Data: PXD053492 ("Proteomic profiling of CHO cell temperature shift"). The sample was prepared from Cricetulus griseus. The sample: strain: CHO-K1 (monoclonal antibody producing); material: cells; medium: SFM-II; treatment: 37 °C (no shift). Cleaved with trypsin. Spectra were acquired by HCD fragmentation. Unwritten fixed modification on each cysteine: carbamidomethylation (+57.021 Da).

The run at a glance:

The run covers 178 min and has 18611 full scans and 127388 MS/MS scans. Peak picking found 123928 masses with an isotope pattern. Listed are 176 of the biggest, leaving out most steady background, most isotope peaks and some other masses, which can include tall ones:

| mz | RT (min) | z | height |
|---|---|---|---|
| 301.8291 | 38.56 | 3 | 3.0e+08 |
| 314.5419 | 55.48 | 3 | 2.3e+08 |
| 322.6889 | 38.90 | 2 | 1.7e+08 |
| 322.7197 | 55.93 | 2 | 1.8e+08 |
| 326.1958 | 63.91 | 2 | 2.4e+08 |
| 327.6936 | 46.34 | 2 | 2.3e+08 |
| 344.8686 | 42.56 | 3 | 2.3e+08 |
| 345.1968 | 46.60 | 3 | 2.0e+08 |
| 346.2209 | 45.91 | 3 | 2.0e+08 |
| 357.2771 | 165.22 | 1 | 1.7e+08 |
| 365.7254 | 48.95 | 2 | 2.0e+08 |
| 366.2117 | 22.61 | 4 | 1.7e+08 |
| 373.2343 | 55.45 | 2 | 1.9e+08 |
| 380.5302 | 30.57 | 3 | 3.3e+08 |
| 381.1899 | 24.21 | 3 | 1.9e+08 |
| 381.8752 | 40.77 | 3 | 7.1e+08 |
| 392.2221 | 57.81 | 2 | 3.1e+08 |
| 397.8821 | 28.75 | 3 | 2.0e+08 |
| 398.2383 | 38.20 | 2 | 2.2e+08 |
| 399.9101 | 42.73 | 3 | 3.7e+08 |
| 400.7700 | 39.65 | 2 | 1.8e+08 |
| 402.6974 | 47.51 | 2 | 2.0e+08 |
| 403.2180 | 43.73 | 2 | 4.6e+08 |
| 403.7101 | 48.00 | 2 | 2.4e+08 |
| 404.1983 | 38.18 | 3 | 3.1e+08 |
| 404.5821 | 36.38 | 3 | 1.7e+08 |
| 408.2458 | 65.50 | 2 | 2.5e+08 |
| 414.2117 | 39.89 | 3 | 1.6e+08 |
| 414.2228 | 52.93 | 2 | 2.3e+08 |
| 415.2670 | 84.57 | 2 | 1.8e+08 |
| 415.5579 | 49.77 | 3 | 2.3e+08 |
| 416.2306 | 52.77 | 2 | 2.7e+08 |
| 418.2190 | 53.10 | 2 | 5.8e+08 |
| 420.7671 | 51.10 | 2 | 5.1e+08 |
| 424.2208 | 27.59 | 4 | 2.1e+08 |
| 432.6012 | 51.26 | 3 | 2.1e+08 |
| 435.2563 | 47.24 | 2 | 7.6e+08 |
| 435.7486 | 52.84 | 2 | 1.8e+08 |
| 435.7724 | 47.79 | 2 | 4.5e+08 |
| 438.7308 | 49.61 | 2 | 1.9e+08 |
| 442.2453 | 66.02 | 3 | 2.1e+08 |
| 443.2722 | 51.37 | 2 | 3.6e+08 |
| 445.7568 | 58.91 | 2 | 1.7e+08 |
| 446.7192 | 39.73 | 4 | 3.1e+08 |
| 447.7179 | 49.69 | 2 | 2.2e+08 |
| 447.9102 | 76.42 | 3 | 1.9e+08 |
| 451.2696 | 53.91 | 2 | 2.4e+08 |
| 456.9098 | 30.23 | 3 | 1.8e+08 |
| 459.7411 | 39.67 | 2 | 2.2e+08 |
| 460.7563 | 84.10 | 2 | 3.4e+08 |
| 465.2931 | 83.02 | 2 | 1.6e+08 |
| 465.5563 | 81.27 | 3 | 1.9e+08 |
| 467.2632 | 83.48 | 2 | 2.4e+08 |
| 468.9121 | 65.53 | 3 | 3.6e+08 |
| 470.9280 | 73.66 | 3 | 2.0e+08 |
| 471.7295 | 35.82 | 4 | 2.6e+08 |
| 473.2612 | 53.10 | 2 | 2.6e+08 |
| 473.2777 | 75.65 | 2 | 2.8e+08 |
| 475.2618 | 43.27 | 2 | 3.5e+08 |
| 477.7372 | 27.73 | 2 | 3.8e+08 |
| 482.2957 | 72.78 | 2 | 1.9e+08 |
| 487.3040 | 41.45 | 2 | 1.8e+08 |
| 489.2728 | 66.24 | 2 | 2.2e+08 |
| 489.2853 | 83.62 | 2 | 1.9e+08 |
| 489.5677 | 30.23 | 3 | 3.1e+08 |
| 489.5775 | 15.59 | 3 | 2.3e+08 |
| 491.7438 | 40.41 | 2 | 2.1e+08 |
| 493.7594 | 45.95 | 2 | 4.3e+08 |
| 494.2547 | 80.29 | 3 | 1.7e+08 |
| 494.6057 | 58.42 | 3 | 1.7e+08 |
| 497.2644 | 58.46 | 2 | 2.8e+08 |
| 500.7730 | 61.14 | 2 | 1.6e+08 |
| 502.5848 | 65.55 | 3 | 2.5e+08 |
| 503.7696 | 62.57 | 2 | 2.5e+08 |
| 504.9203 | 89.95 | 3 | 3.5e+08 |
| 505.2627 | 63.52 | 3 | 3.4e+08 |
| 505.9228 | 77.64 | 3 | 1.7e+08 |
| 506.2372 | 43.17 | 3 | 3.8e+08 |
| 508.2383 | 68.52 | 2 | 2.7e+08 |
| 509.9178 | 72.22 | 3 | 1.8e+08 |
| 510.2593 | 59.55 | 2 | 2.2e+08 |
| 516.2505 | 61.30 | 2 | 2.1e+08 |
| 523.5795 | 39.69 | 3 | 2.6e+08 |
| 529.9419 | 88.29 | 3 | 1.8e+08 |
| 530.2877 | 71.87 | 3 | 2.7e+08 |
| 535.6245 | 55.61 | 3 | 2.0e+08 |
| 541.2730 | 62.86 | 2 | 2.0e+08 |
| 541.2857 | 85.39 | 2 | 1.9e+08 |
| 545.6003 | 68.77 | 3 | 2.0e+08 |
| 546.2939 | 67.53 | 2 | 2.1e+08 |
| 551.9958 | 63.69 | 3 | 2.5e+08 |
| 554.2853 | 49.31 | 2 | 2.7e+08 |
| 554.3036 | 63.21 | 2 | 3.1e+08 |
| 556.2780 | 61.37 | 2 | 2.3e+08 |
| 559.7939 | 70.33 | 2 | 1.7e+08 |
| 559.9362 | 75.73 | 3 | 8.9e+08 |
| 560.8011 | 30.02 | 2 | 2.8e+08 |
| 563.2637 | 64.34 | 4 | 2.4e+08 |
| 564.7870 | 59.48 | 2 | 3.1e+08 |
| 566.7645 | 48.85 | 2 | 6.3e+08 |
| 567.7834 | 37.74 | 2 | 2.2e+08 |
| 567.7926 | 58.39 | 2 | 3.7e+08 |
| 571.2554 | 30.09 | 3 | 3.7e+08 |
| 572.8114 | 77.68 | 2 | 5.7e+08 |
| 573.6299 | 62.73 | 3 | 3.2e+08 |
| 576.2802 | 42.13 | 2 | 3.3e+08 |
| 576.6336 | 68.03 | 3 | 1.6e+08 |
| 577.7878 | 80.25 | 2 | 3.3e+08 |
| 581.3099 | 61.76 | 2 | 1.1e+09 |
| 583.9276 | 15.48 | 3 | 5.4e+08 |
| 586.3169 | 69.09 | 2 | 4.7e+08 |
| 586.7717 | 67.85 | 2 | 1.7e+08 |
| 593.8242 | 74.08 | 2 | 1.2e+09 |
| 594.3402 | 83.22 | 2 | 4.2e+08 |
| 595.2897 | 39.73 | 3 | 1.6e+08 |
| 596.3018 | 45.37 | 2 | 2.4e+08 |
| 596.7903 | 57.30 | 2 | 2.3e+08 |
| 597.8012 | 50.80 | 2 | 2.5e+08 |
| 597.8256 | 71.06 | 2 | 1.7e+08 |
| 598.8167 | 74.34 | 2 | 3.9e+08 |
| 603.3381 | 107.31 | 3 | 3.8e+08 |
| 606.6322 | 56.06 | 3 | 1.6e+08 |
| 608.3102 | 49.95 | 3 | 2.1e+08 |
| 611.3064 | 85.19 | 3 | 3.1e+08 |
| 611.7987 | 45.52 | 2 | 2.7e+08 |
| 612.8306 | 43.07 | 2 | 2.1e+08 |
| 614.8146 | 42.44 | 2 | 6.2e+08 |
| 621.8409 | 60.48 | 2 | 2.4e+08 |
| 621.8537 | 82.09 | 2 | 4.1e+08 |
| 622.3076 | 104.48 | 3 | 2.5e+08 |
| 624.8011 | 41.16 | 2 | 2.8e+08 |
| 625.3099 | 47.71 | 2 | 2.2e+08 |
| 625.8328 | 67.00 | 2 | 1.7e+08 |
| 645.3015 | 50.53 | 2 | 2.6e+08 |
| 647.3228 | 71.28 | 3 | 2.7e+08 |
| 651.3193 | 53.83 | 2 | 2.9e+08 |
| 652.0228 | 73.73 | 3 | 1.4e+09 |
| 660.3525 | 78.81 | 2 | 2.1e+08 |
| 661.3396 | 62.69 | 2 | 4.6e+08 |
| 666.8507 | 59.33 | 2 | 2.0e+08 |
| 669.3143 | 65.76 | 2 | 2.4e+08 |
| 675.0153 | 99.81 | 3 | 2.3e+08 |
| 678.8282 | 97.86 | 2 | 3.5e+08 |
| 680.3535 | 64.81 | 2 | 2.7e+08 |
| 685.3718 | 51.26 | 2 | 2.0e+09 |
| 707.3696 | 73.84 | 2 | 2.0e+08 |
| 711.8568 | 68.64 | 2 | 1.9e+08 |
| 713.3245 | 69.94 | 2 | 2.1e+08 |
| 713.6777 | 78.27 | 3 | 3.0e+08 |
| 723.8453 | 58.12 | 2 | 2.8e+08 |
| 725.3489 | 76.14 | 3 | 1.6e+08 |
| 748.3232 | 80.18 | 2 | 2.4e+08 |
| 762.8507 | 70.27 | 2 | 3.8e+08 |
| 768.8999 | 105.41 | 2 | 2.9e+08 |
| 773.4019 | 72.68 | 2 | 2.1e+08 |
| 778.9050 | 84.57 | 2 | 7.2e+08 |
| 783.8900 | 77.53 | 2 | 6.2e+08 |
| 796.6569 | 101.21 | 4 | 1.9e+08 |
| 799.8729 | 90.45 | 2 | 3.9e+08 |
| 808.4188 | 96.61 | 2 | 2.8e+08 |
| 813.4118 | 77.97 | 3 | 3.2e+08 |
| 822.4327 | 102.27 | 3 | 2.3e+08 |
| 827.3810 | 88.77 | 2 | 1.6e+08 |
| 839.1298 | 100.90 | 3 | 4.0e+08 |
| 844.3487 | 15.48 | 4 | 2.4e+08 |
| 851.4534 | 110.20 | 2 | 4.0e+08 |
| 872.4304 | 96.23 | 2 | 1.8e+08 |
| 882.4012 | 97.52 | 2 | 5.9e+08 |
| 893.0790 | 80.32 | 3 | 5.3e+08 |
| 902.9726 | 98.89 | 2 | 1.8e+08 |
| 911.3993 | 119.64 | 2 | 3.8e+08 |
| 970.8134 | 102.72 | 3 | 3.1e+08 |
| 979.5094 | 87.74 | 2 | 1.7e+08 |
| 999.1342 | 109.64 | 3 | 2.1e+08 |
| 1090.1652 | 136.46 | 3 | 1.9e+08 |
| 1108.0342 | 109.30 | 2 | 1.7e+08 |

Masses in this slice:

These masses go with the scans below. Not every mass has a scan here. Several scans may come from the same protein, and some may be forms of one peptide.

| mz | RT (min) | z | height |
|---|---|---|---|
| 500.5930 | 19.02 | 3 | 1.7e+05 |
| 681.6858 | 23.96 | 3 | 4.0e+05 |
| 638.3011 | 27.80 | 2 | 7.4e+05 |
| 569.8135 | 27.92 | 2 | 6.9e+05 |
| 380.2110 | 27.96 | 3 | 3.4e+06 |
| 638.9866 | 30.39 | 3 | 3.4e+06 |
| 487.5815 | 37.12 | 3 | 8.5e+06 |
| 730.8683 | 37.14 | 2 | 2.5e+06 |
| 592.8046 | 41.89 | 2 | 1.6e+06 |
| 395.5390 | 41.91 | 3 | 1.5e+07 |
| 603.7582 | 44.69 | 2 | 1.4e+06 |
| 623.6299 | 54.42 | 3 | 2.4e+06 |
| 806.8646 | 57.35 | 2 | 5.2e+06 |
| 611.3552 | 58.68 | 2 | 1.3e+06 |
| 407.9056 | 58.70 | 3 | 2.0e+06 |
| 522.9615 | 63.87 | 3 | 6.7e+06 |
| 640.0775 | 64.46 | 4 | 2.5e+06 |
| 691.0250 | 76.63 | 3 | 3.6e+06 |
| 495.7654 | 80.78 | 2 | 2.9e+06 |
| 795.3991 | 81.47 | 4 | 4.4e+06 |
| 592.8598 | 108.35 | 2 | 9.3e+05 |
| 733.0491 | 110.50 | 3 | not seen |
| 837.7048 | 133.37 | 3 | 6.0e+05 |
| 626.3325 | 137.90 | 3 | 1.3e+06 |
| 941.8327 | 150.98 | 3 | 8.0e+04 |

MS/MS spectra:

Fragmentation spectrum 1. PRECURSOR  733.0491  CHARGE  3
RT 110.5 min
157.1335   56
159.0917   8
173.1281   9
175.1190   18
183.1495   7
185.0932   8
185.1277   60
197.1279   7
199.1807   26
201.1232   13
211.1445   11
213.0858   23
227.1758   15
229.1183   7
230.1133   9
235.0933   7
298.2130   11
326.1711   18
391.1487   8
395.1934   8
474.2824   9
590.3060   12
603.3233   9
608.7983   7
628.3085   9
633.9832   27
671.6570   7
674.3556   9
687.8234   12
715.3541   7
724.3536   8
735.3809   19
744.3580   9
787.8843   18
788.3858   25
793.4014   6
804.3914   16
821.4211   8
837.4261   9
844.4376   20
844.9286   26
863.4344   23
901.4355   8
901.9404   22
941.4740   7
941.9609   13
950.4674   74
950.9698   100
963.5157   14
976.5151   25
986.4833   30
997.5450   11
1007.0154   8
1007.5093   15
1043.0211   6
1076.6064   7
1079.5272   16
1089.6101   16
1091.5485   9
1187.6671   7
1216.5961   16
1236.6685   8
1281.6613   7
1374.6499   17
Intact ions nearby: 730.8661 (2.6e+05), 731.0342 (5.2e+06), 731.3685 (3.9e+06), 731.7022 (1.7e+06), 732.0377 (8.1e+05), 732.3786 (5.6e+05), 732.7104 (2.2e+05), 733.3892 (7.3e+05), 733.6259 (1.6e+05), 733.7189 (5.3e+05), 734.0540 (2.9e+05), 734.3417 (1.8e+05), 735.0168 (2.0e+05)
Peak labels: 157.1335 a2 | 159.0917 immonium W | 173.1281 int(LS-28) | 175.1190 y1 | 183.1495 int(LP-28) | 185.0932 int(PD-28) | 185.1277 b2 | 199.1807 int(LL-28) | 201.1232 int(LS) | 211.1445 int(LP) | 213.0858 int(PD) | 227.1758 int(LL) | 229.1183 int(DL) | 298.2130 b3 | 326.1711 int(LPD) | 474.2824 y3 | 603.3233 y4 | 608.7983 y9^2+ | 633.9832 y16^3+ | 674.3556 y5 | 687.8234 y11^2+ | 735.3809 y12-18^2+ | 787.8843 y13^2+ | 788.3858 y13^2+ iso1 | 837.4261 y6 | 844.4376 y14^2+ | 901.9404 y15^2+ | 941.4740 y16-18^2+ | 941.9609 y16-17^2+ | 950.4674 y16^2+ | 950.9698 y16^2+ iso1 | 1007.0154 y17^2+ | 1007.5093 y17^2+ iso1 | 1079.5272 y8 | 1216.5961 y9 | 1374.6499 y11
Rank 1: ALLPDLSISAHQNYAEWLR (prob. 99%)
Source protein: Ribosome-binding protein 1 (Rrbp1, A0A9J7G634)

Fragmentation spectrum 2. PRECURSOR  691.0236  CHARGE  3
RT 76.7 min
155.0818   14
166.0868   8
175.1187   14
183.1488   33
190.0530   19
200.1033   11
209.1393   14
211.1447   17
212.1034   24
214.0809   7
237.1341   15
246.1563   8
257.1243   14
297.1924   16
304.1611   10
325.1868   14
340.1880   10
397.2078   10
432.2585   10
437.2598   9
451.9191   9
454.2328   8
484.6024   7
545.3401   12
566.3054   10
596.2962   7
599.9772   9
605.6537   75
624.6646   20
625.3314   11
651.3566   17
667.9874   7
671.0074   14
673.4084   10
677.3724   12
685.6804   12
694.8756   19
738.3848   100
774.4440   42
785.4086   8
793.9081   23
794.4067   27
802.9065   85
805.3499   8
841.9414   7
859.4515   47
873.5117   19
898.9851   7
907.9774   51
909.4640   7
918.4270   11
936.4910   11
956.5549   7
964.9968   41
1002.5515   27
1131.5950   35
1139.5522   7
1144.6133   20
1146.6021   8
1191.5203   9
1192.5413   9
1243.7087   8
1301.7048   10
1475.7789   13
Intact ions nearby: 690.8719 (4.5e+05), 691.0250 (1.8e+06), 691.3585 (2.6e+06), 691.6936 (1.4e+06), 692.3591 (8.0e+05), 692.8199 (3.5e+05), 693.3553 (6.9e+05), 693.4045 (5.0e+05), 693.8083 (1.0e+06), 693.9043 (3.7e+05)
Peak labels: 155.0818 int(GP) | 175.1187 y1 | 183.1488 int(PL-28) | 200.1033 b3 | 211.1447 int(PL) | 212.1034 int(GGP) | 257.1243 b4 | 304.1611 y2 | 325.1868 int(GGPL) | 340.1880 int(PLE) | 397.2078 int(GPLE) | 432.2585 y3 | 437.2598 y7^2+ | 545.3401 y4 | 566.3054 y9^2+ | 596.2962 b7 | 624.6646 y17^3+ | 651.3566 y11^2+ | 673.4084 y5 | 694.8756 y12^2+ | 738.3848 y13^2+ | 774.4440 y6 | 793.9081 y14-18^2+ | 794.4067 y14-17^2+ | 802.9065 y14^2+ | 859.4515 y15^2+ | 873.5117 y7 | 898.9851 y16-18^2+ | 907.9774 y16^2+ | 936.4910 y17^2+ | 964.9968 y18^2+ | 1002.5515 y8 | 1131.5950 y9 | 1301.7048 y11 | 1475.7789 y13
Rank 1: AAGGPLESSGIEEVTQLKER (prob. 99%)
Source protein: Ribosome-binding protein 1 (Rrbp1, A0A9J7G634)

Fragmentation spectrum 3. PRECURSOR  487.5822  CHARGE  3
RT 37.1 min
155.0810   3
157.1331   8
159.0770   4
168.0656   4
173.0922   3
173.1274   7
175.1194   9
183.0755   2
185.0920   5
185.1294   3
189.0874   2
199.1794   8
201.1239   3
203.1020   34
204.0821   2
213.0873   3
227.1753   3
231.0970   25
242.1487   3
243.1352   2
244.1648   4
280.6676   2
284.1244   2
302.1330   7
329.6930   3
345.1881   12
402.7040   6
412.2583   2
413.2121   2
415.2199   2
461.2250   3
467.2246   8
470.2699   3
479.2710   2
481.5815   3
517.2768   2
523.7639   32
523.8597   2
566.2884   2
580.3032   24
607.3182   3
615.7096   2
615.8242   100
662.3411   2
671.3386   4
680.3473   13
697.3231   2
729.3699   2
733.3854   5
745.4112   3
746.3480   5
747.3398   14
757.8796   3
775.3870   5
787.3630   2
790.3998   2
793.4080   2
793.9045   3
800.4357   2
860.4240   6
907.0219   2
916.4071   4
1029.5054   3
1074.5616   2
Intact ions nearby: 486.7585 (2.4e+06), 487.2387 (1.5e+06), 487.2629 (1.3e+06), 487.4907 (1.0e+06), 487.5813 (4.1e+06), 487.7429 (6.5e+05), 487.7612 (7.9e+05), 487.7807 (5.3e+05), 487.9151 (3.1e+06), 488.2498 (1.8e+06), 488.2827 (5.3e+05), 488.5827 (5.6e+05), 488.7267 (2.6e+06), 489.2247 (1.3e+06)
Peak labels: 157.1331 int(AI-28) | 175.1194 y1 | 185.1294 int(AI) | 199.1794 int(IL-28) | 203.1020 a2 | 213.0873 b2-18 | 227.1753 int(IL) | 231.0970 b2 | 243.1352 int(LE) | 280.6676 y4^2+ | 284.1244 b3-18 | 302.1330 b3 | 345.1881 y5^2+ | 402.7040 y6^2+ | 415.2199 b4 | 467.2246 y7^2+ | 481.5815 p-18^3+ | 523.7639 y8^2+ | 580.3032 y9^2+ | 607.3182 y10-17^2+ | 615.8242 y10^2+ | 671.3386 y11-18^2+ | 680.3473 y11^2+ | 787.3630 y6-17 | 916.4071 y7-17 | 1029.5054 y8-17
Rank 1: TEAILEDEQTRR (prob. 99%)
Source protein: Ribosome-binding protein 1 (Rrbp1, A0A9J7G634)

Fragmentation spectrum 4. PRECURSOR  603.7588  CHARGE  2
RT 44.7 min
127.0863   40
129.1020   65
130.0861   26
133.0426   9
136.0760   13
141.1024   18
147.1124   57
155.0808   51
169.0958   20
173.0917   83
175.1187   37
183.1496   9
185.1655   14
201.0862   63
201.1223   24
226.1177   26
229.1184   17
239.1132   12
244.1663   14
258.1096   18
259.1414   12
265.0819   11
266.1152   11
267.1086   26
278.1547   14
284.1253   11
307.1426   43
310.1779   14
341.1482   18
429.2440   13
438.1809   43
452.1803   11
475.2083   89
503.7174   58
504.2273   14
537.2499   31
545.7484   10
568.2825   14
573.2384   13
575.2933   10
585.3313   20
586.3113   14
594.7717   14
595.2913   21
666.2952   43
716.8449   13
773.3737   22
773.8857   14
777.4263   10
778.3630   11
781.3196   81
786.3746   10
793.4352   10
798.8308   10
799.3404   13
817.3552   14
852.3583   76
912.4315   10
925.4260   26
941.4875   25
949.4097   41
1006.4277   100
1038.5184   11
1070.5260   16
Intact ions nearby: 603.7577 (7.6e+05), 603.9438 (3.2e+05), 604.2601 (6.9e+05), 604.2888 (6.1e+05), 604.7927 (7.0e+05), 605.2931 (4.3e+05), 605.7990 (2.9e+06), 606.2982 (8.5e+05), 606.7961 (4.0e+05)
Peak labels: 127.0863 int(GP-28) | 129.1020 y1-18 | 130.0861 y1-17 | 133.0426 immonium C(cam) | 141.1024 int(PA-28) | 147.1124 y1 | 155.0808 int(GP) | 169.0958 int(PA) | 173.0917 a2 | 201.0862 b2 | 201.1223 int(EV-28) | 226.1177 int(GPA) | 229.1184 int(EV) | 258.1096 b3 | 266.1152 int(EGP-18) | 284.1253 int(EGP) | 307.1426 y2 | 438.1809 y3 | 475.2083 y8^2+ | 503.7174 y9^2+ | 537.2499 y4 | 666.2952 y5 | 781.3196 y6 | 852.3583 y7 | 949.4097 y8 | 1006.4277 y9
Rank 1: AEGPADEVMCK (prob. 99%)
Source protein: Tubulin-specific chaperone D (Tbcd, A0A9J7GD53)

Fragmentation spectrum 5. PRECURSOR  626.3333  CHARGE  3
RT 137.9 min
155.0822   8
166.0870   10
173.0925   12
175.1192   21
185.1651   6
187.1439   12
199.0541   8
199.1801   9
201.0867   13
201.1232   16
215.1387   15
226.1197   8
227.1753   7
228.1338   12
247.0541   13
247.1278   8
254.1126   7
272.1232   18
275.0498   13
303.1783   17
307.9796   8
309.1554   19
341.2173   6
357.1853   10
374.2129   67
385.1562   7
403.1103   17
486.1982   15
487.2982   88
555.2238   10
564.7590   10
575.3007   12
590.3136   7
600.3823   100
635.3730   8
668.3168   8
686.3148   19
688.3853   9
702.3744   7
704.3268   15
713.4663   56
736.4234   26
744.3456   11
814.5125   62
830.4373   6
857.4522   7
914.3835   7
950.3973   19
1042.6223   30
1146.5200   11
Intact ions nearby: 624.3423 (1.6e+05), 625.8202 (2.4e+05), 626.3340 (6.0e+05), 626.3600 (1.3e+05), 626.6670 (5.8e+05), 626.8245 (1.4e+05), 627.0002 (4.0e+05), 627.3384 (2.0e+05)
Peak labels: 173.0925 a2 | 175.1192 y1 | 187.1439 int(LT-28) | 199.1801 int(LL-28) | 201.0867 b2 | 201.1232 int(SL) | 215.1387 int(LT) | 227.1753 int(LL) | 254.1126 b3-18 | 272.1232 b3 | 303.1783 y2 | 357.1853 y3-17 | 374.2129 y3 | 385.1562 b4-18 | 486.1982 b5-18 | 487.2982 y4 | 600.3823 y5 | 686.3148 b7-18 | 704.3268 b7 | 713.4663 y6 | 814.5125 y7 | 830.4373 y15-17^2+ | 950.3973 b9 | 1042.6223 y9 | 1146.5200 b11-18
Rank 1: EAAMTSLMDLTLLLAQR (prob. 99%)
Source protein: Tubulin-specific chaperone D (Tbcd, A0A9J7GD53)

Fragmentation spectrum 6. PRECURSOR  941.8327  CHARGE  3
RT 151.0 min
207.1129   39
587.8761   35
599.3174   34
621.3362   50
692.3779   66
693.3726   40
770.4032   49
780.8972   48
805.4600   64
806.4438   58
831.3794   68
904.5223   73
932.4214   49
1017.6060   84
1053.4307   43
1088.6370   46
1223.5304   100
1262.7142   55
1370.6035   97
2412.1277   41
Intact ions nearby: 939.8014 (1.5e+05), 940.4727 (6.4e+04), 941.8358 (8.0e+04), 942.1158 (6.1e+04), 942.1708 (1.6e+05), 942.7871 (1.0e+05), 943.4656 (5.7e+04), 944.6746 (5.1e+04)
Peak labels: 207.1129 a2 | 621.3362 y5 | 692.3779 y6 | 805.4600 y7 | 831.3794 b7 | 904.5223 y8 | 932.4214 b8 | 1017.6060 y9 | 1088.6370 y10 | 1262.7142 y12
Rank 1: AYEPQELTPFVTAISSALVIAAIFDR as its M+1 isotope (prob. 90%)
Source protein: Tubulin-specific chaperone D (Tbcd, A0A9J7GD53)

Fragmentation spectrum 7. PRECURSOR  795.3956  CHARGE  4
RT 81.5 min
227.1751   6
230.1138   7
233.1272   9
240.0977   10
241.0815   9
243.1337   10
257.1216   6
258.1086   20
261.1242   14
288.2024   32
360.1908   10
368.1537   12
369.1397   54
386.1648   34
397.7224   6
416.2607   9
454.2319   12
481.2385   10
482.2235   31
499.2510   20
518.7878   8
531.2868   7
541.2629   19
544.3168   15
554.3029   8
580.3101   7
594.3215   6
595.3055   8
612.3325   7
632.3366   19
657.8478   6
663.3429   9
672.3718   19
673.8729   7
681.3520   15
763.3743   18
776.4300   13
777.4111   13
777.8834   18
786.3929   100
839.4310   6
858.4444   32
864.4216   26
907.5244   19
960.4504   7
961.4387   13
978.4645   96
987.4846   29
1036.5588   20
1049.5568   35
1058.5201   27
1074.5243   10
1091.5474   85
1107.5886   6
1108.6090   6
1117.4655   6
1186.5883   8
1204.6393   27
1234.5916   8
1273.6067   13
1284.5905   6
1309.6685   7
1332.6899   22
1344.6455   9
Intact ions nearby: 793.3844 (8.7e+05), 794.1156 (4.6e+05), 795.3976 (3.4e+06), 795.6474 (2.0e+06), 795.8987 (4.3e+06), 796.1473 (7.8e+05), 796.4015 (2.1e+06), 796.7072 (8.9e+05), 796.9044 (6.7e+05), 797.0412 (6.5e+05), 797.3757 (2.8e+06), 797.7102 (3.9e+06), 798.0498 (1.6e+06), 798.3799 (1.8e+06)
Peak labels: 240.0977 int(EAG-18) | 257.1216 int(AGQ) | 258.1086 int(EAG) | 288.2024 y2 | 386.1648 int(EAGQ) | 397.7224 b7^2+ | 416.2607 y3 | 518.7878 b9^2+ | 544.3168 y4 | 554.3029 b10^2+ | 580.3101 b5 | 663.3429 b6-18 | 672.3718 y5 | 681.3520 b6 | 776.4300 b7-18 | 858.4444 y7 | 907.5244 b8 | 987.4846 y8 | 1036.5588 b9 | 1058.5201 y9 | 1107.5886 b10 | 1186.5883 y10 | 1273.6067 y11 | 1344.6455 y12
Rank 1: IHSIETLLEAGQAQNTQASQAEADQQQIR (prob. 99%)
Source protein: Ribosome-binding protein 1 (Rrbp1, A0A9J7G634)

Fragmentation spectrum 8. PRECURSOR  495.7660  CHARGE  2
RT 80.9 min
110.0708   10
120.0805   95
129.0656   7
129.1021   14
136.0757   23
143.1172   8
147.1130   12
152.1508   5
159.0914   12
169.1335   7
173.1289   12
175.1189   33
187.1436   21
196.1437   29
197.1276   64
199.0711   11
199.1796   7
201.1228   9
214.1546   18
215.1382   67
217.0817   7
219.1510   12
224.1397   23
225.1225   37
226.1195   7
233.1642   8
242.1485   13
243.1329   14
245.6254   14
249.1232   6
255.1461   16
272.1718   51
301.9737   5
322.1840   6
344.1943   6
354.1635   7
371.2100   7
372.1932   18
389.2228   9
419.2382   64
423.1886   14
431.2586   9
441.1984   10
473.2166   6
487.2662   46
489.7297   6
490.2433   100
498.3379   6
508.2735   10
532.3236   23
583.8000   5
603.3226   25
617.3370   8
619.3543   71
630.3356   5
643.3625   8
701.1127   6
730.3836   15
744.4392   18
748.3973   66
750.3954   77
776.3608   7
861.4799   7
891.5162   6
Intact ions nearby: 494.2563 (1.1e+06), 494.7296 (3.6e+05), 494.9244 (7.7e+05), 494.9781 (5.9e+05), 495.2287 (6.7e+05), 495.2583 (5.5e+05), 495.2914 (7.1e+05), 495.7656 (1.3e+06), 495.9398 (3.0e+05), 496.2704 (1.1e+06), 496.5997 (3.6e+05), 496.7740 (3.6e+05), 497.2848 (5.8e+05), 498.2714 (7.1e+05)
Peak labels: 120.0805 immonium F | 173.1289 int(SL-28) | 175.1189 y1 | 199.0711 int(ES-18) | 201.1228 int(SL) | 215.1382 a2 | 217.0817 int(ES) | 225.1225 b2-18 | 243.1329 b2 | 255.1461 y2-17 | 272.1718 y2 | 354.1635 b3-18 | 419.2382 y3 | 441.1984 b4-18 | 532.3236 y4 | 619.3543 y5 | 730.3836 y6-18 | 748.3973 y6 | 861.4799 y7
Rank 1: ELESLFPR (prob. 99%)
Source protein: Tubulin-specific chaperone D (Tbcd, A0A9J7GD53)

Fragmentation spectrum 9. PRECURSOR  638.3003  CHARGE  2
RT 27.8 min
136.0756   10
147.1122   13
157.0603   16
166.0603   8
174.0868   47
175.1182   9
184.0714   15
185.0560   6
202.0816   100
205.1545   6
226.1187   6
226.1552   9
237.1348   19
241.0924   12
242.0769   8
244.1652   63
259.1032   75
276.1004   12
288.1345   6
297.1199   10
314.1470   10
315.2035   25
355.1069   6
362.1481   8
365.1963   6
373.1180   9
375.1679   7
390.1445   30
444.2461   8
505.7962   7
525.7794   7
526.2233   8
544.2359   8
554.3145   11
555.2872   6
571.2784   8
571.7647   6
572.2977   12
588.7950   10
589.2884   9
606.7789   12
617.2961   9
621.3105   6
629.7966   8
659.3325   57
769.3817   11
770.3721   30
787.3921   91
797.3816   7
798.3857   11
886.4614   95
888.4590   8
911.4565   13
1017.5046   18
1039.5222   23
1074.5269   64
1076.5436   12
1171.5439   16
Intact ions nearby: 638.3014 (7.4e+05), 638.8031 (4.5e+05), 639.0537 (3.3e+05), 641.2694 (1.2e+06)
Peak labels: 147.1122 y1 | 174.0868 a2 | 184.0714 b2-18 | 185.0560 b2-17 | 202.0816 b2 | 226.1552 y2-18 | 241.0924 b3-18 | 242.0769 b3-17 | 244.1652 y2 | 259.1032 b3 | 276.1004 int(SGM) | 288.1345 int(GMV) | 315.2035 y3 | 362.1481 a4 | 373.1180 b4-17 | 375.1679 int(SGMV) | 390.1445 b4 | 444.2461 y4 | 572.2977 y5 | 629.7966 p-17^2+ | 659.3325 y6 | 769.3817 y7-18 | 770.3721 y7-17 | 787.3921 y7 | 886.4614 y8 | 1017.5046 y9 | 1074.5269 y10
Rank 1: NSGMVQSQEAPK (prob. 99%)
Source protein: Ribosome-binding protein 1 (Rrbp1, A0A9J7G634)

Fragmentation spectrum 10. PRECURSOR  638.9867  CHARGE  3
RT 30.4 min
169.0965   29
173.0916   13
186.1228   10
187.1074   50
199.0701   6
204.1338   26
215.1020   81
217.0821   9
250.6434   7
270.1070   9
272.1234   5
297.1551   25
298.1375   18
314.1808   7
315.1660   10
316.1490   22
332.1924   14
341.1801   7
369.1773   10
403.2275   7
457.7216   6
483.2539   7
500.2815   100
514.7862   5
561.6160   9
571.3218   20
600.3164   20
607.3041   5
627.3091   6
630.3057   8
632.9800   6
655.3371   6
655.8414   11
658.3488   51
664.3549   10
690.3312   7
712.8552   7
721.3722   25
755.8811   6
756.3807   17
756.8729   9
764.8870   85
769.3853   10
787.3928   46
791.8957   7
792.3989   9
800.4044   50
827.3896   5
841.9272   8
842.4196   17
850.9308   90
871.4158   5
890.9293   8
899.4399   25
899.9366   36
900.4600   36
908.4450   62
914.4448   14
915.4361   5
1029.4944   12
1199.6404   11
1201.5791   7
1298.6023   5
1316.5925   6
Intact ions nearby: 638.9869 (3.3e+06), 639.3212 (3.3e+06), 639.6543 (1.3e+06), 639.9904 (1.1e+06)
Peak labels: 169.0965 int(AP) | 173.0916 int(TA) | 186.1228 y2-18 | 187.1074 a2 | 199.0701 int(DT-18) | 204.1338 y2 | 215.1020 b2 | 217.0821 int(DT) | 250.6434 y5^2+ | 297.1551 int(PAQ) | 298.1375 b3-18 | 314.1808 y3-18 | 315.1660 y3-17 | 316.1490 b3 | 332.1924 y3 | 369.1773 b4-18 | 403.2275 y4 | 483.2539 y5-17 | 500.2815 y5 | 514.7862 y10^2+ | 571.3218 y6 | 600.3164 y12^2+ | 632.9800 p-18^3+ | 655.3371 y13-18^2+ | 655.8414 y13-17^2+ | 658.3488 y7 | 664.3549 y13^2+ | 712.8552 y14-17^2+ | 721.3722 y14^2+ | 755.8811 y15-18^2+ | 756.3807 y15-17^2+ | 756.8729 b15^2+ | 764.8870 y15^2+ | 769.3853 y8-18 | 787.3928 y8 | 791.8957 y16-17^2+ | 792.3989 y16-17^2+ iso1 | 800.4044 y16^2+ | 841.9272 y17-18^2+ | 842.4196 y17-17^2+ | 850.9308 y17^2+ | 899.4399 y18-18^2+ | 899.9366 y18-17^2+ | 908.4450 y18^2+ | 1199.6404 y12
Rank 1: VDTASNQGNKLESAPAQGK (prob. 99%)
Source protein: Ribosome-binding protein 1 (Rrbp1, A0A9J7G634)

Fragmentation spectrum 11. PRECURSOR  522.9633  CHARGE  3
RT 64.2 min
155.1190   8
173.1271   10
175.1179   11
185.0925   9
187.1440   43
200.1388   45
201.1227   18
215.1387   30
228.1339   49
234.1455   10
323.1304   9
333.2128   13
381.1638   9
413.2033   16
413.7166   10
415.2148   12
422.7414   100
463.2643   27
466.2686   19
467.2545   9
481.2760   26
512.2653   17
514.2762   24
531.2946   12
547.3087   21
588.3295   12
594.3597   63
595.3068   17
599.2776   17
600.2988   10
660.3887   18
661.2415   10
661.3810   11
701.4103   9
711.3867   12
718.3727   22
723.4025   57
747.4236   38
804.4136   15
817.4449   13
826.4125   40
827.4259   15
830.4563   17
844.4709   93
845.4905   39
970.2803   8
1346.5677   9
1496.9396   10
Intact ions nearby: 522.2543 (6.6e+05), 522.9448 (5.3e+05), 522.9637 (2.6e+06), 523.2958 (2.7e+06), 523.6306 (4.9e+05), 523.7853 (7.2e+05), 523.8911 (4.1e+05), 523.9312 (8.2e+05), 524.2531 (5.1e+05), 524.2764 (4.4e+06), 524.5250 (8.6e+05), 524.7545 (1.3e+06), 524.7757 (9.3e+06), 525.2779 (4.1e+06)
Peak labels: 173.1271 int(SL-28) | 185.0925 int(PS) | 201.1227 int(SL) | 234.1455 y2 | 333.2128 y3 | 413.2033 int(PSLD) | 415.2148 int(SLDV) | 422.7414 y8^2+ | 463.2643 b5-18 | 466.2686 int(PPASL) | 481.2760 b5 | 547.3087 y5 | 594.3597 b6 | 595.3068 int(PPASLE) | 660.3887 y6 | 723.4025 b7 | 747.4236 y7 | 844.4709 y8
Rank 1: KPPASLEPSLDVVSK (prob. 99%)
Source protein: Ribosome-binding protein 1 (Rrbp1, A0A9J7G634)

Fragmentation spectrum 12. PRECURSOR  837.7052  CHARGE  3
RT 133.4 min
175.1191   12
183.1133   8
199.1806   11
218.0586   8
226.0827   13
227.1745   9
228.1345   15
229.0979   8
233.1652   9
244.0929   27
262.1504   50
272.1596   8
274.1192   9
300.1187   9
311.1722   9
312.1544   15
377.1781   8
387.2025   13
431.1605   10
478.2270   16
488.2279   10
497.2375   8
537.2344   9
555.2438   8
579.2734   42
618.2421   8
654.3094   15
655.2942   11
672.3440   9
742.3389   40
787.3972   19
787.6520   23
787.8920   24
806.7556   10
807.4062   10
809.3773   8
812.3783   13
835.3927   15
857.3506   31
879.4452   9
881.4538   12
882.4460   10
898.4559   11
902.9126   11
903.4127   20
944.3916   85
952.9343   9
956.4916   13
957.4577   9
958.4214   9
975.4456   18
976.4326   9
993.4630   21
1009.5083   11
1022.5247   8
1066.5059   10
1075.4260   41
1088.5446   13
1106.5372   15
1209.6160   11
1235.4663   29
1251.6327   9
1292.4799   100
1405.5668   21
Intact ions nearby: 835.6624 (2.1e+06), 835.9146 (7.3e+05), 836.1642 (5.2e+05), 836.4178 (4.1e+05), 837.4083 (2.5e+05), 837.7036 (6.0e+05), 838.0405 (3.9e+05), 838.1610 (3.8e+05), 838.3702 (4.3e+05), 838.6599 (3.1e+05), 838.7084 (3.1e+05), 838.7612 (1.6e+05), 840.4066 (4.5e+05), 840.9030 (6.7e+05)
Peak labels: 175.1191 y1 | 199.1806 int(LL-28) | 218.0586 int(GC) | 226.0827 b2-18 | 227.1745 int(LL) | 228.1345 int(NI) | 244.0929 b2 | 262.1504 y2 | 272.1596 int(SAL) | 377.1781 y3 | 478.2270 y4 | 555.2438 b5-18 | 579.2734 y5 | 618.2421 y10^2+ | 654.3094 b6-18 | 655.2942 b6-17 | 742.3389 y6 | 835.3927 b7 | 857.3506 y7 | 944.3916 y8 | 975.4456 b9-18 | 976.4326 b9-17 | 993.4630 b9 | 1075.4260 y9 | 1088.5446 b10-18 | 1106.5372 b10 | 1235.4663 y10 | 1292.4799 y11 | 1405.5668 y12
Rank 1: ENISEVYSALLGCMSDYTTDSR (prob. 99%)
Source protein: Tubulin-specific chaperone D (Tbcd, A0A9J7GD53)

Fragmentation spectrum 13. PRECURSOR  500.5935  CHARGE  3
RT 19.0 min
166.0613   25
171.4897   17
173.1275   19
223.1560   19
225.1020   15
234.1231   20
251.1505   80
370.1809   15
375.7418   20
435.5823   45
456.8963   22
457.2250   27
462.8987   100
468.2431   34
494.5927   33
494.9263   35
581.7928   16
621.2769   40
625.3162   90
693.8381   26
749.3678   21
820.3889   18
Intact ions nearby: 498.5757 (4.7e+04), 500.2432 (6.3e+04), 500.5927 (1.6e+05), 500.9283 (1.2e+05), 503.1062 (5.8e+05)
Peak labels: 223.1560 a2 | 251.1505 b2 | 462.8987 y12^3+ | 494.5927 p-18^3+ | 494.9263 p-17^3+ | 581.7928 y10^2+ | 621.2769 y5 | 625.3162 y11^2+ | 693.8381 y12^2+ | 749.3678 y6 | 820.3889 y7
Rank 1: LHSLTQAKEESEK (prob. 99%)
Source protein: Ribosome-binding protein 1 (Rrbp1, A0A9J7G634)

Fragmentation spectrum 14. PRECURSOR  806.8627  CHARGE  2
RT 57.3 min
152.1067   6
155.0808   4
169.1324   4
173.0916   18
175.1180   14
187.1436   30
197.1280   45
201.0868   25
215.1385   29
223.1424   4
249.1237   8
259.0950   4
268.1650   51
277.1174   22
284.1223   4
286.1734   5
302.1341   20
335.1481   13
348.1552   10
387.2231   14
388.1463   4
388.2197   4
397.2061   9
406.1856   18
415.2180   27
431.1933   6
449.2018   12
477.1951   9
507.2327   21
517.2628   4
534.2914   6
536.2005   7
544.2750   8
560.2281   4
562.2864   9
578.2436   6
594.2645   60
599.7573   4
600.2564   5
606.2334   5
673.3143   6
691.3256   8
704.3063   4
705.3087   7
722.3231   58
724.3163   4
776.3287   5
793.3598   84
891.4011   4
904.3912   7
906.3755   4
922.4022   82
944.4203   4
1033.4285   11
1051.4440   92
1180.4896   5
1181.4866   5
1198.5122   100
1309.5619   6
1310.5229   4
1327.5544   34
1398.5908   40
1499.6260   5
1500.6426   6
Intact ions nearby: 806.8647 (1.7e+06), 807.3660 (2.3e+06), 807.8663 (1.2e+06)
Peak labels: 155.0808 int(TA-18) | 173.0916 int(TA) | 175.1180 y1 | 187.1436 a2 | 197.1280 b2-18 | 201.0868 int(AE) | 215.1385 b2 | 249.1237 int(EF-28) | 268.1650 b3-18 | 277.1174 int(EF) | 284.1223 int(TAE-18) | 286.1734 b3 | 302.1341 int(TAE) | 335.1481 y2 | 348.1552 int(AEF) | 387.2231 a4 | 397.2061 b4-18 | 406.1856 y3 | 415.2180 b4 | 449.2018 int(TAEF) | 477.1951 int(AEFE) | 507.2327 y4 | 534.2914 a5 | 544.2750 b5-18 | 562.2864 b5 | 594.2645 y5 | 599.7573 y10^2+ | 600.2564 y10^2+ iso1 | 673.3143 b6-18 | 691.3256 b6 | 704.3063 y6-18 | 722.3231 y6 | 776.3287 y7-17 | 793.3598 y7 | 891.4011 b8 | 904.3912 y8-18 | 922.4022 y8 | 1033.4285 y9-18 | 1051.4440 y9 | 1181.4866 y10-17 | 1198.5122 y10 | 1310.5229 y11-17 | 1327.5544 y11 | 1398.5908 y12 | 1499.6260 y13
Rank 1: LTAEFEEAQSTACR (prob. 99%)
Source protein: Ribosome-binding protein 1 (Rrbp1, A0A9J7G634)

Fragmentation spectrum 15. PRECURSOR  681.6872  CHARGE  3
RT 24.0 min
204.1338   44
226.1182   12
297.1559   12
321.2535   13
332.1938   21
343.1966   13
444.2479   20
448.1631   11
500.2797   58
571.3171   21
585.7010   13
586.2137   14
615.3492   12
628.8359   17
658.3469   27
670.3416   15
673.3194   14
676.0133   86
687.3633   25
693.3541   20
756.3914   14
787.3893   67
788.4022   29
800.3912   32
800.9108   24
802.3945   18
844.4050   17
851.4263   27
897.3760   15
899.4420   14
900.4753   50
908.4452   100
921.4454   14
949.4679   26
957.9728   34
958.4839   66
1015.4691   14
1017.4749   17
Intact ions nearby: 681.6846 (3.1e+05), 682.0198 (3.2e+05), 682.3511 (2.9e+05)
Relative to scan 10, the neutral mass is about 128.10 Da heavier. Shared peaks include that scan's y2, y3, y5, y6, y7, y8 and y18^2+. Moved by the same mass: scan 10's b2 to 343.1966 (b3 here), b3 to 444.2479 (b4 here).
Peak labels: 204.1338 y2 | 297.1559 int(PAQ) | 332.1938 y3 | 343.1966 b3 | 444.2479 b4 | 500.2797 y5 | 571.3171 y6 | 628.8359 b12^2+ | 658.3469 y7 | 676.0133 p-17^3+ | 693.3541 b13^2+ | 787.3893 y8 | 844.4050 b8 | 899.4420 y18-18^2+ | 900.4753 y9 | 908.4452 y18^2+ | 949.4679 y19-17^2+ | 957.9728 y19^2+ | 1015.4691 b10
Rank 1: KVDTASNQGNKLESAPAQGK (prob. 99%)
Source protein: Ribosome-binding protein 1 (Rrbp1, A0A9J7G634)

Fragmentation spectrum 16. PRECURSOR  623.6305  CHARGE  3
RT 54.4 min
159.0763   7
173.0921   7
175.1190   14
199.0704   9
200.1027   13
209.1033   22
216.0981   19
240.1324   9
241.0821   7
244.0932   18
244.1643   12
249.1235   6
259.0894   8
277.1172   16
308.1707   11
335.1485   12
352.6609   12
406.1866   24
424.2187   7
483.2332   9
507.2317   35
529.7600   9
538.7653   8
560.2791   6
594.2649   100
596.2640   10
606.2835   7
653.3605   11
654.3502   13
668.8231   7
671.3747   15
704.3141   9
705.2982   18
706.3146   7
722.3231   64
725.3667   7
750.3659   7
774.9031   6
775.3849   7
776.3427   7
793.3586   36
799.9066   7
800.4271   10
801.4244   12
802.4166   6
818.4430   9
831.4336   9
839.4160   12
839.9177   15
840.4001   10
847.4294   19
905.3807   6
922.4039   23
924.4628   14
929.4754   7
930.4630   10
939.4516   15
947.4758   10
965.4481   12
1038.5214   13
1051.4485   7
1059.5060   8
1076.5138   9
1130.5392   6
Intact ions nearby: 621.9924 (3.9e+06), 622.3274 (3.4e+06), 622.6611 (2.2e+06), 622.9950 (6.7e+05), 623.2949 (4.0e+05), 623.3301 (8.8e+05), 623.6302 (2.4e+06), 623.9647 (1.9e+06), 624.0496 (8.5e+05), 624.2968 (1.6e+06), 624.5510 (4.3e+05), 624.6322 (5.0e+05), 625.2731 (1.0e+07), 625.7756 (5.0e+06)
Compared with scan 14, the neutral mass is about 256.16 Da heavier. The peaks in common include scan 14's y2, y3, y4, y5, y6, y7, y8 and y9. Moved by the same mass: scan 14's b4 to 671.3747 (b6 here), b5 to 818.4430 (b7 here), b6 to 947.4758 (b8 here).
Peak labels: 173.0921 int(TA) | 175.1190 y1 | 200.1027 int(AQ) | 216.0981 int(QS) | 240.1324 b2-17 | 241.0821 int(EE-18) | 249.1235 int(EF-28) | 259.0894 int(EE) | 277.1172 int(EF) | 335.1485 y2 | 352.6609 y6-18^2+ | 406.1866 y3 | 507.2317 y4 | 529.7600 b9-18^2+ | 538.7653 b9^2+ | 594.2649 y5 | 653.3605 b6-18 | 654.3502 b6-17 | 671.3747 b6 | 704.3141 y6-18 | 705.2982 y6-17 | 722.3231 y6 | 776.3427 y7-17 | 793.3586 y7 | 800.4271 b7-18 | 801.4244 b7-17 | 818.4430 b7 | 905.3807 y8-17 | 922.4039 y8 | 929.4754 b8-18 | 930.4630 b8-17 | 947.4758 b8 | 1051.4485 y9 | 1059.5060 b9-17 | 1076.5138 b9 | 1130.5392 b10-17
Rank 1: QKLTAEFEEAQSTACR (prob. 99%)
Source protein: Ribosome-binding protein 1 (Rrbp1, A0A9J7G634)

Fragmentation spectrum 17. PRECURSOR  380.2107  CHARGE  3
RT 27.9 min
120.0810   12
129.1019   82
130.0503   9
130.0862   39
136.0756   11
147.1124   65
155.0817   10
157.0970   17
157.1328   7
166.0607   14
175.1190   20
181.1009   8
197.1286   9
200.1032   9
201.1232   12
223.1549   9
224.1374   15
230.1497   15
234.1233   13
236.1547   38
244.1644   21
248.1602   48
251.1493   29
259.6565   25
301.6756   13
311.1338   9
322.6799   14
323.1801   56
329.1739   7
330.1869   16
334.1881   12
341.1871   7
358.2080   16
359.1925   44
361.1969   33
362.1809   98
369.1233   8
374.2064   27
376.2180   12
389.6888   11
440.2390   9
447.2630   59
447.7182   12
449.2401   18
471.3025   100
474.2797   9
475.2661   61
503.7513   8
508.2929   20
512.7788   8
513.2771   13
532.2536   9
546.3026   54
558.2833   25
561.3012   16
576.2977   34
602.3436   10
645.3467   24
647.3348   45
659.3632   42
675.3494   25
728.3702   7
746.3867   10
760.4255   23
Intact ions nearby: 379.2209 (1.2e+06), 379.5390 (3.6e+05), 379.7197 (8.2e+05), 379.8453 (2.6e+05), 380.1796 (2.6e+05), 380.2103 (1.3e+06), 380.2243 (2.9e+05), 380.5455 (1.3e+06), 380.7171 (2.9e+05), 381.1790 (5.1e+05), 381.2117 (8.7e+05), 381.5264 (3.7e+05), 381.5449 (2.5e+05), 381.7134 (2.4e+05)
Peak labels: 129.1019 y1-18 | 130.0862 y1-17 | 147.1124 y1 | 181.1009 b3-18^2+ | 200.1032 int(AQ) | 223.1549 int(LH-28) | 224.1374 b2-18 | 230.1497 y2-18 | 248.1602 y2 | 251.1493 int(LH) | 358.2080 y3-18 | 359.1925 y3-17 | 361.1969 b3-18 | 362.1809 b3-17 | 374.2064 p-18^3+ | 376.2180 y3 | 440.2390 y8-18^2+ | 449.2401 y8^2+ | 474.2797 b4-18 | 475.2661 b4-17 | 546.3026 b5-17 | 558.2833 y5-18 | 576.2977 y5 | 647.3348 y6 | 675.3494 b6-17 | 746.3867 b7-17 | 760.4255 y7
Rank 1: QLHLAEAQTK (prob. 99%)
Source protein: Ribosome-binding protein 1 (Rrbp1, A0A9J7G634)

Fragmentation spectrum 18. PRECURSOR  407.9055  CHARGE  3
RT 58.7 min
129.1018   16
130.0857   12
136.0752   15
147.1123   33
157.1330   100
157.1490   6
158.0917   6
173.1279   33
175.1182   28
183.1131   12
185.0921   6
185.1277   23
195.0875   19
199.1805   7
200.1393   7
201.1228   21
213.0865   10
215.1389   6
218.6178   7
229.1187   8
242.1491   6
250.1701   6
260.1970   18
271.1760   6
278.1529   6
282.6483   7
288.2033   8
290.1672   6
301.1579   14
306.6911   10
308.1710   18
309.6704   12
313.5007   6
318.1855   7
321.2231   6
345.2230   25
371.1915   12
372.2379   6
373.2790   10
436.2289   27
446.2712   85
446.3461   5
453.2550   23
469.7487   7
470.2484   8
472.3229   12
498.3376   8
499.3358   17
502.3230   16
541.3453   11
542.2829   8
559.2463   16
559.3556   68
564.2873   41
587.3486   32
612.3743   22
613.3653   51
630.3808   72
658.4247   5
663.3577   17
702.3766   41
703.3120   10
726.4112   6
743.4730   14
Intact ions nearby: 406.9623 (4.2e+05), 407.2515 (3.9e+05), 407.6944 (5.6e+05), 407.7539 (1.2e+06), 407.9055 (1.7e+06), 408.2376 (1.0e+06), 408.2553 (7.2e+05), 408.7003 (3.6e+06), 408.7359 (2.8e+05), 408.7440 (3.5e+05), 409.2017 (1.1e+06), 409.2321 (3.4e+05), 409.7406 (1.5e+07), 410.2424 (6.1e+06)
Peak labels: 158.0917 y1-17 | 175.1182 y1 | 195.0875 b2 | 218.6178 b4^2+ | 271.1760 y2-17 | 282.6483 b5^2+ | 288.2033 y2 | 308.1710 b3 | 345.2230 y3 | 436.2289 b4 | 446.2712 y4 | 541.3453 y5-18 | 559.3556 y5 | 564.2873 b5 | 658.4247 y6 | 663.3577 b6
Rank 1: GHLQQVLTGLR (prob. 99%)
Source protein: Tubulin-specific chaperone D (Tbcd, A0A9J7GD53)

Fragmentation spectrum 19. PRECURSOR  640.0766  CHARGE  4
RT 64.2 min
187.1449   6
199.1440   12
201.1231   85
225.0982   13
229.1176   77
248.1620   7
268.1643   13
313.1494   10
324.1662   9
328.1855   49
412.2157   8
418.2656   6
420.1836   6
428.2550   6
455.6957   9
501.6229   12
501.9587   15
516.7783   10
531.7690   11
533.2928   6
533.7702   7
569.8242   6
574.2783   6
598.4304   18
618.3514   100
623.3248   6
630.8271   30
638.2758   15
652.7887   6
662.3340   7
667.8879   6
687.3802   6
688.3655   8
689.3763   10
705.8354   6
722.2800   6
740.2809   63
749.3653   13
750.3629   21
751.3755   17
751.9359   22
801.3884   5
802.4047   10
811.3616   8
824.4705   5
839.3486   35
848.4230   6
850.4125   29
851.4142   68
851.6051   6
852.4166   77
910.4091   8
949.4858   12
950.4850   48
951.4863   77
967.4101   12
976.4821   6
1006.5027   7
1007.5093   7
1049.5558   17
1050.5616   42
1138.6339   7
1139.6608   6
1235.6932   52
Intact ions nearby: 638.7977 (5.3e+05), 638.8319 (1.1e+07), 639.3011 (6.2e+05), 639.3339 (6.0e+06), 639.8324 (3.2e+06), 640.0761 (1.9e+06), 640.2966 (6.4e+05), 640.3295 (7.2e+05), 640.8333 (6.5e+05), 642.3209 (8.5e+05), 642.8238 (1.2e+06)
Peak labels: 225.0982 b2 | 268.1643 int(PAV) | 313.1494 int(AGSP) | 324.1662 b3 | 420.1836 b8^2+ | 455.6957 b9^2+ | 501.6229 y14^3+ | 501.9587 y14^3+ iso1 | 569.8242 y10^2+ | 598.4304 y5 | 618.3514 y11^2+ | 638.2758 int(PPAEQD) | 667.8879 y12^2+ | 722.2800 b7-18 | 740.2809 b7 | 751.9359 y14^2+ | 811.3616 a8 | 839.3486 b8 | 967.4101 b10 | 1138.6339 y10 | 1235.6932 y11
Rank 1: SHVEDGDVAGSPAVPPAEQDPIKLK as its M+1 isotope (prob. 90%)
Source protein: Ribosome-binding protein 1 (Rrbp1, A0A9J7G634)

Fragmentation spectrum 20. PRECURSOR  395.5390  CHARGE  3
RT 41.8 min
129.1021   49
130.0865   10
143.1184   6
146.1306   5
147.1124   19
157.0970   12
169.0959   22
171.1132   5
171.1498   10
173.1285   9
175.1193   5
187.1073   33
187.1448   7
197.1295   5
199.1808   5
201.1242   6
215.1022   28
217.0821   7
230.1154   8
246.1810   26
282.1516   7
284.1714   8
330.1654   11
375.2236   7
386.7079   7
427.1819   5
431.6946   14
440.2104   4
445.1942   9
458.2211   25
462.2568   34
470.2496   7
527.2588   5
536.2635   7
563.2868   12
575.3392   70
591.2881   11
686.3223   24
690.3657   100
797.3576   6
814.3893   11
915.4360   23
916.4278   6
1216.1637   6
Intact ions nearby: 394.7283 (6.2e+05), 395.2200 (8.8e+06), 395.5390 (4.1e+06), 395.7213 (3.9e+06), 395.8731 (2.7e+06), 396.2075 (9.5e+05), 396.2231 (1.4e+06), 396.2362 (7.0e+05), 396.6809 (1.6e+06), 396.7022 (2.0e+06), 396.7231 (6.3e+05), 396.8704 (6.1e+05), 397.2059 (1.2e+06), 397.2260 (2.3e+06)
Peak labels: 129.1021 y1-18 | 130.0865 y1-17 | 143.1184 a2 | 147.1124 y1 | 171.1132 b2 | 284.1714 y2 | 458.2211 y7^2+ | 470.2496 y3 | 527.2588 y9-18^2+ | 536.2635 y9^2+ | 686.3223 y5 | 797.3576 y6-17 | 814.3893 y6 | 915.4360 y7
Rank 1: IGVTQDTWHK (prob. 99%)
Source protein: Ribosome-binding protein 1 (Rrbp1, A0A9J7G634)

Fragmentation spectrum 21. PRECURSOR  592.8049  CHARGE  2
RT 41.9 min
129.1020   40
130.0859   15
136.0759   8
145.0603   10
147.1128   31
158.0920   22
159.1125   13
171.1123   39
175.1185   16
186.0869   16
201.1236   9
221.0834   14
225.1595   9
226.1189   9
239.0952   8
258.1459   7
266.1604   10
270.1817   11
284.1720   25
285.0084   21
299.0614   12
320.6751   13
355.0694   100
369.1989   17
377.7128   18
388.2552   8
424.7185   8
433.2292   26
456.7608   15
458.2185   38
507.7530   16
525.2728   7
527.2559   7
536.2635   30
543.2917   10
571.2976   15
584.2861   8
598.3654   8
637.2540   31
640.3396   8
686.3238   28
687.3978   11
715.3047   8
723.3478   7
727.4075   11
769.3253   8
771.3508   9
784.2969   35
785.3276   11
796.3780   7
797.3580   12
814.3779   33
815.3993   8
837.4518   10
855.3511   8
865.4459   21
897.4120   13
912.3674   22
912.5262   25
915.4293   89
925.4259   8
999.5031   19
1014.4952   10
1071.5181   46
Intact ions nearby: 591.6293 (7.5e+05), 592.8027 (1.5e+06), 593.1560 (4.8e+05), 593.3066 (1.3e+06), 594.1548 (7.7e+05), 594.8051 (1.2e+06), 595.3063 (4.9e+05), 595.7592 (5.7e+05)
Same neutral mass as scan 20, at another charge and at about the same time. Recurring here: scan 20's b2, y1, y2, y5, y6, y7, y7^2+ and y9^2+.
Peak labels: 129.1020 y1-18 | 130.0859 y1-17 | 147.1128 y1 | 171.1123 b2 | 258.1459 int(GVT) | 266.1604 y2-18 | 270.1817 b3 | 284.1720 y2 | 458.2185 y7^2+ | 507.7530 y8^2+ | 527.2559 y9-18^2+ | 536.2635 y9^2+ | 571.2976 y4 | 584.2861 p-17^2+ | 686.3238 y5 | 796.3780 y6-18 | 797.3580 y6-17 | 814.3779 y6 | 897.4120 y7-18 | 915.4293 y7 | 1014.4952 y8 | 1071.5181 y9
Rank 1: IGVTQDTWHK (prob. 99%)
Source protein: Ribosome-binding protein 1 (Rrbp1, A0A9J7G634)

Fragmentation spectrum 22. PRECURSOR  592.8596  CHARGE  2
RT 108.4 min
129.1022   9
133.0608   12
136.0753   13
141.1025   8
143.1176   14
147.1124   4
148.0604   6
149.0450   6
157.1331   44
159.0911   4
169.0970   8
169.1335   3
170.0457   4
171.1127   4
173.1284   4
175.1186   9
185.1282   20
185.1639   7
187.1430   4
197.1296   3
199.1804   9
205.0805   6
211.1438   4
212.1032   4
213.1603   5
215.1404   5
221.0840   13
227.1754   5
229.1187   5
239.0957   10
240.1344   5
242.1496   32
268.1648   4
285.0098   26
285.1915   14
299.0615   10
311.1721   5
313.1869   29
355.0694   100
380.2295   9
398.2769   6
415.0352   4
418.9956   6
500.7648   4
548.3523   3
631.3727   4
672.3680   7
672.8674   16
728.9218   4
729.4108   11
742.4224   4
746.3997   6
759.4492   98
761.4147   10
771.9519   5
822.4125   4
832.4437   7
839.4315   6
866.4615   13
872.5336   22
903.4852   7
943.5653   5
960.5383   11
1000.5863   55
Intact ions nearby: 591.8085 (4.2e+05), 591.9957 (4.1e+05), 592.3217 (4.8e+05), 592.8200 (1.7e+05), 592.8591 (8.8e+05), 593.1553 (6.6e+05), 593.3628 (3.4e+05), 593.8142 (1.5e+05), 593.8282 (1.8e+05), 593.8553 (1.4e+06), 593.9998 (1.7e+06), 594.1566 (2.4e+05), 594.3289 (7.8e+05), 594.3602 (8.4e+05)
Peak labels: 143.1176 int(LG-28) | 157.1331 a2 | 171.1127 int(LG) | 175.1186 y1 | 185.1282 b2 | 199.1804 int(LL-28) | 211.1438 int(LP) | 212.1032 int(PN) | 227.1754 int(LL) | 242.1496 b3 | 285.1915 a4 | 313.1869 b4 | 380.2295 y6^2+ | 548.3523 y4 | 742.4224 y6-17 | 759.4492 y6 | 872.5336 y7 | 943.5653 y8 | 1000.5863 y9
Rank 1: ALGALPNFLLR (prob. 99%)
Source protein: Tubulin-specific chaperone D (Tbcd, A0A9J7GD53)

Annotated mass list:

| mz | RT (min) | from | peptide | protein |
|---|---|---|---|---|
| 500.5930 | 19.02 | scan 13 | LHSLTQAKEESEK | Rrbp1 |
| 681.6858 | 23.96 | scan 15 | KVDTASNQGNKLESAPAQGK | Rrbp1 |
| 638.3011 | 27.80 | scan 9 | NSGMVQSQEAPK | Rrbp1 |
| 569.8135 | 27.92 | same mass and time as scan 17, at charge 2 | QLHLAEAQTK | Rrbp1 |
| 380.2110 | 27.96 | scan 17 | QLHLAEAQTK | Rrbp1 |
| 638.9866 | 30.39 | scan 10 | VDTASNQGNKLESAPAQGK | Rrbp1 |
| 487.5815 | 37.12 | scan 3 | TEAILEDEQTRR | Rrbp1 |
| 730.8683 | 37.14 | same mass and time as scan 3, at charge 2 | TEAILEDEQTRR | Rrbp1 |
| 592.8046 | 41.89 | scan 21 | IGVTQDTWHK | Rrbp1 |
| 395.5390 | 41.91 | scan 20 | IGVTQDTWHK | Rrbp1 |
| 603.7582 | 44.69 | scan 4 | AEGPADEVMCK | Tbcd |
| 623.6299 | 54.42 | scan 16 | QKLTAEFEEAQSTACR | Rrbp1 |
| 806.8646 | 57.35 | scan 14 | LTAEFEEAQSTACR | Rrbp1 |
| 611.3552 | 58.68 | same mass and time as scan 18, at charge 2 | GHLQQVLTGLR | Tbcd |
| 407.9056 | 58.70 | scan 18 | GHLQQVLTGLR | Tbcd |
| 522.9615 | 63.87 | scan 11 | KPPASLEPSLDVVSK | Rrbp1 |
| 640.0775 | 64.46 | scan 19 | SHVEDGDVAGSPAVPPAEQDPIKLK as its M+1 isotope | Rrbp1 |
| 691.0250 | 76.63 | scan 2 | AAGGPLESSGIEEVTQLKER | Rrbp1 |
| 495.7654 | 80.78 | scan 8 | ELESLFPR | Tbcd |
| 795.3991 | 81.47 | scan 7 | IHSIETLLEAGQAQNTQASQAEADQQQIR | Rrbp1 |
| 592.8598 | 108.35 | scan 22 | ALGALPNFLLR | Tbcd |
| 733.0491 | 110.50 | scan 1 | ALLPDLSISAHQNYAEWLR | Rrbp1 |
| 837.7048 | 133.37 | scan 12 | ENISEVYSALLGCMSDYTTDSR | Tbcd |
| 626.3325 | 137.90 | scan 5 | EAAMTSLMDLTLLLAQR | Tbcd |
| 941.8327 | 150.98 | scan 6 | AYEPQELTPFVTAISSALVIAAIFDR as its M+1 isotope | Tbcd |

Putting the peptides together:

- Scans 1, 2, 3, 7, 9, 10, 11, 13, 14, 15, 16, 17, 19, 20 and 21: 14 peptides of Ribosome-binding protein 1 (Rrbp1, A0A9J7G634). These scans cover residues 711-742, 800-809, 1079-1107, 1161-1183, 1188-1206, 1218-1232, 1382-1406, 1412-1439 and 1449-1468 of its 1526 residues.
- Scans 4, 5, 6, 8, 12, 18 and 22: 7 peptides of Tubulin-specific chaperone D (Tbcd, A0A9J7GD53). These scans cover residues 488-513, 789-810, 844-876, 885-901 and 956-963 of its 1205 residues.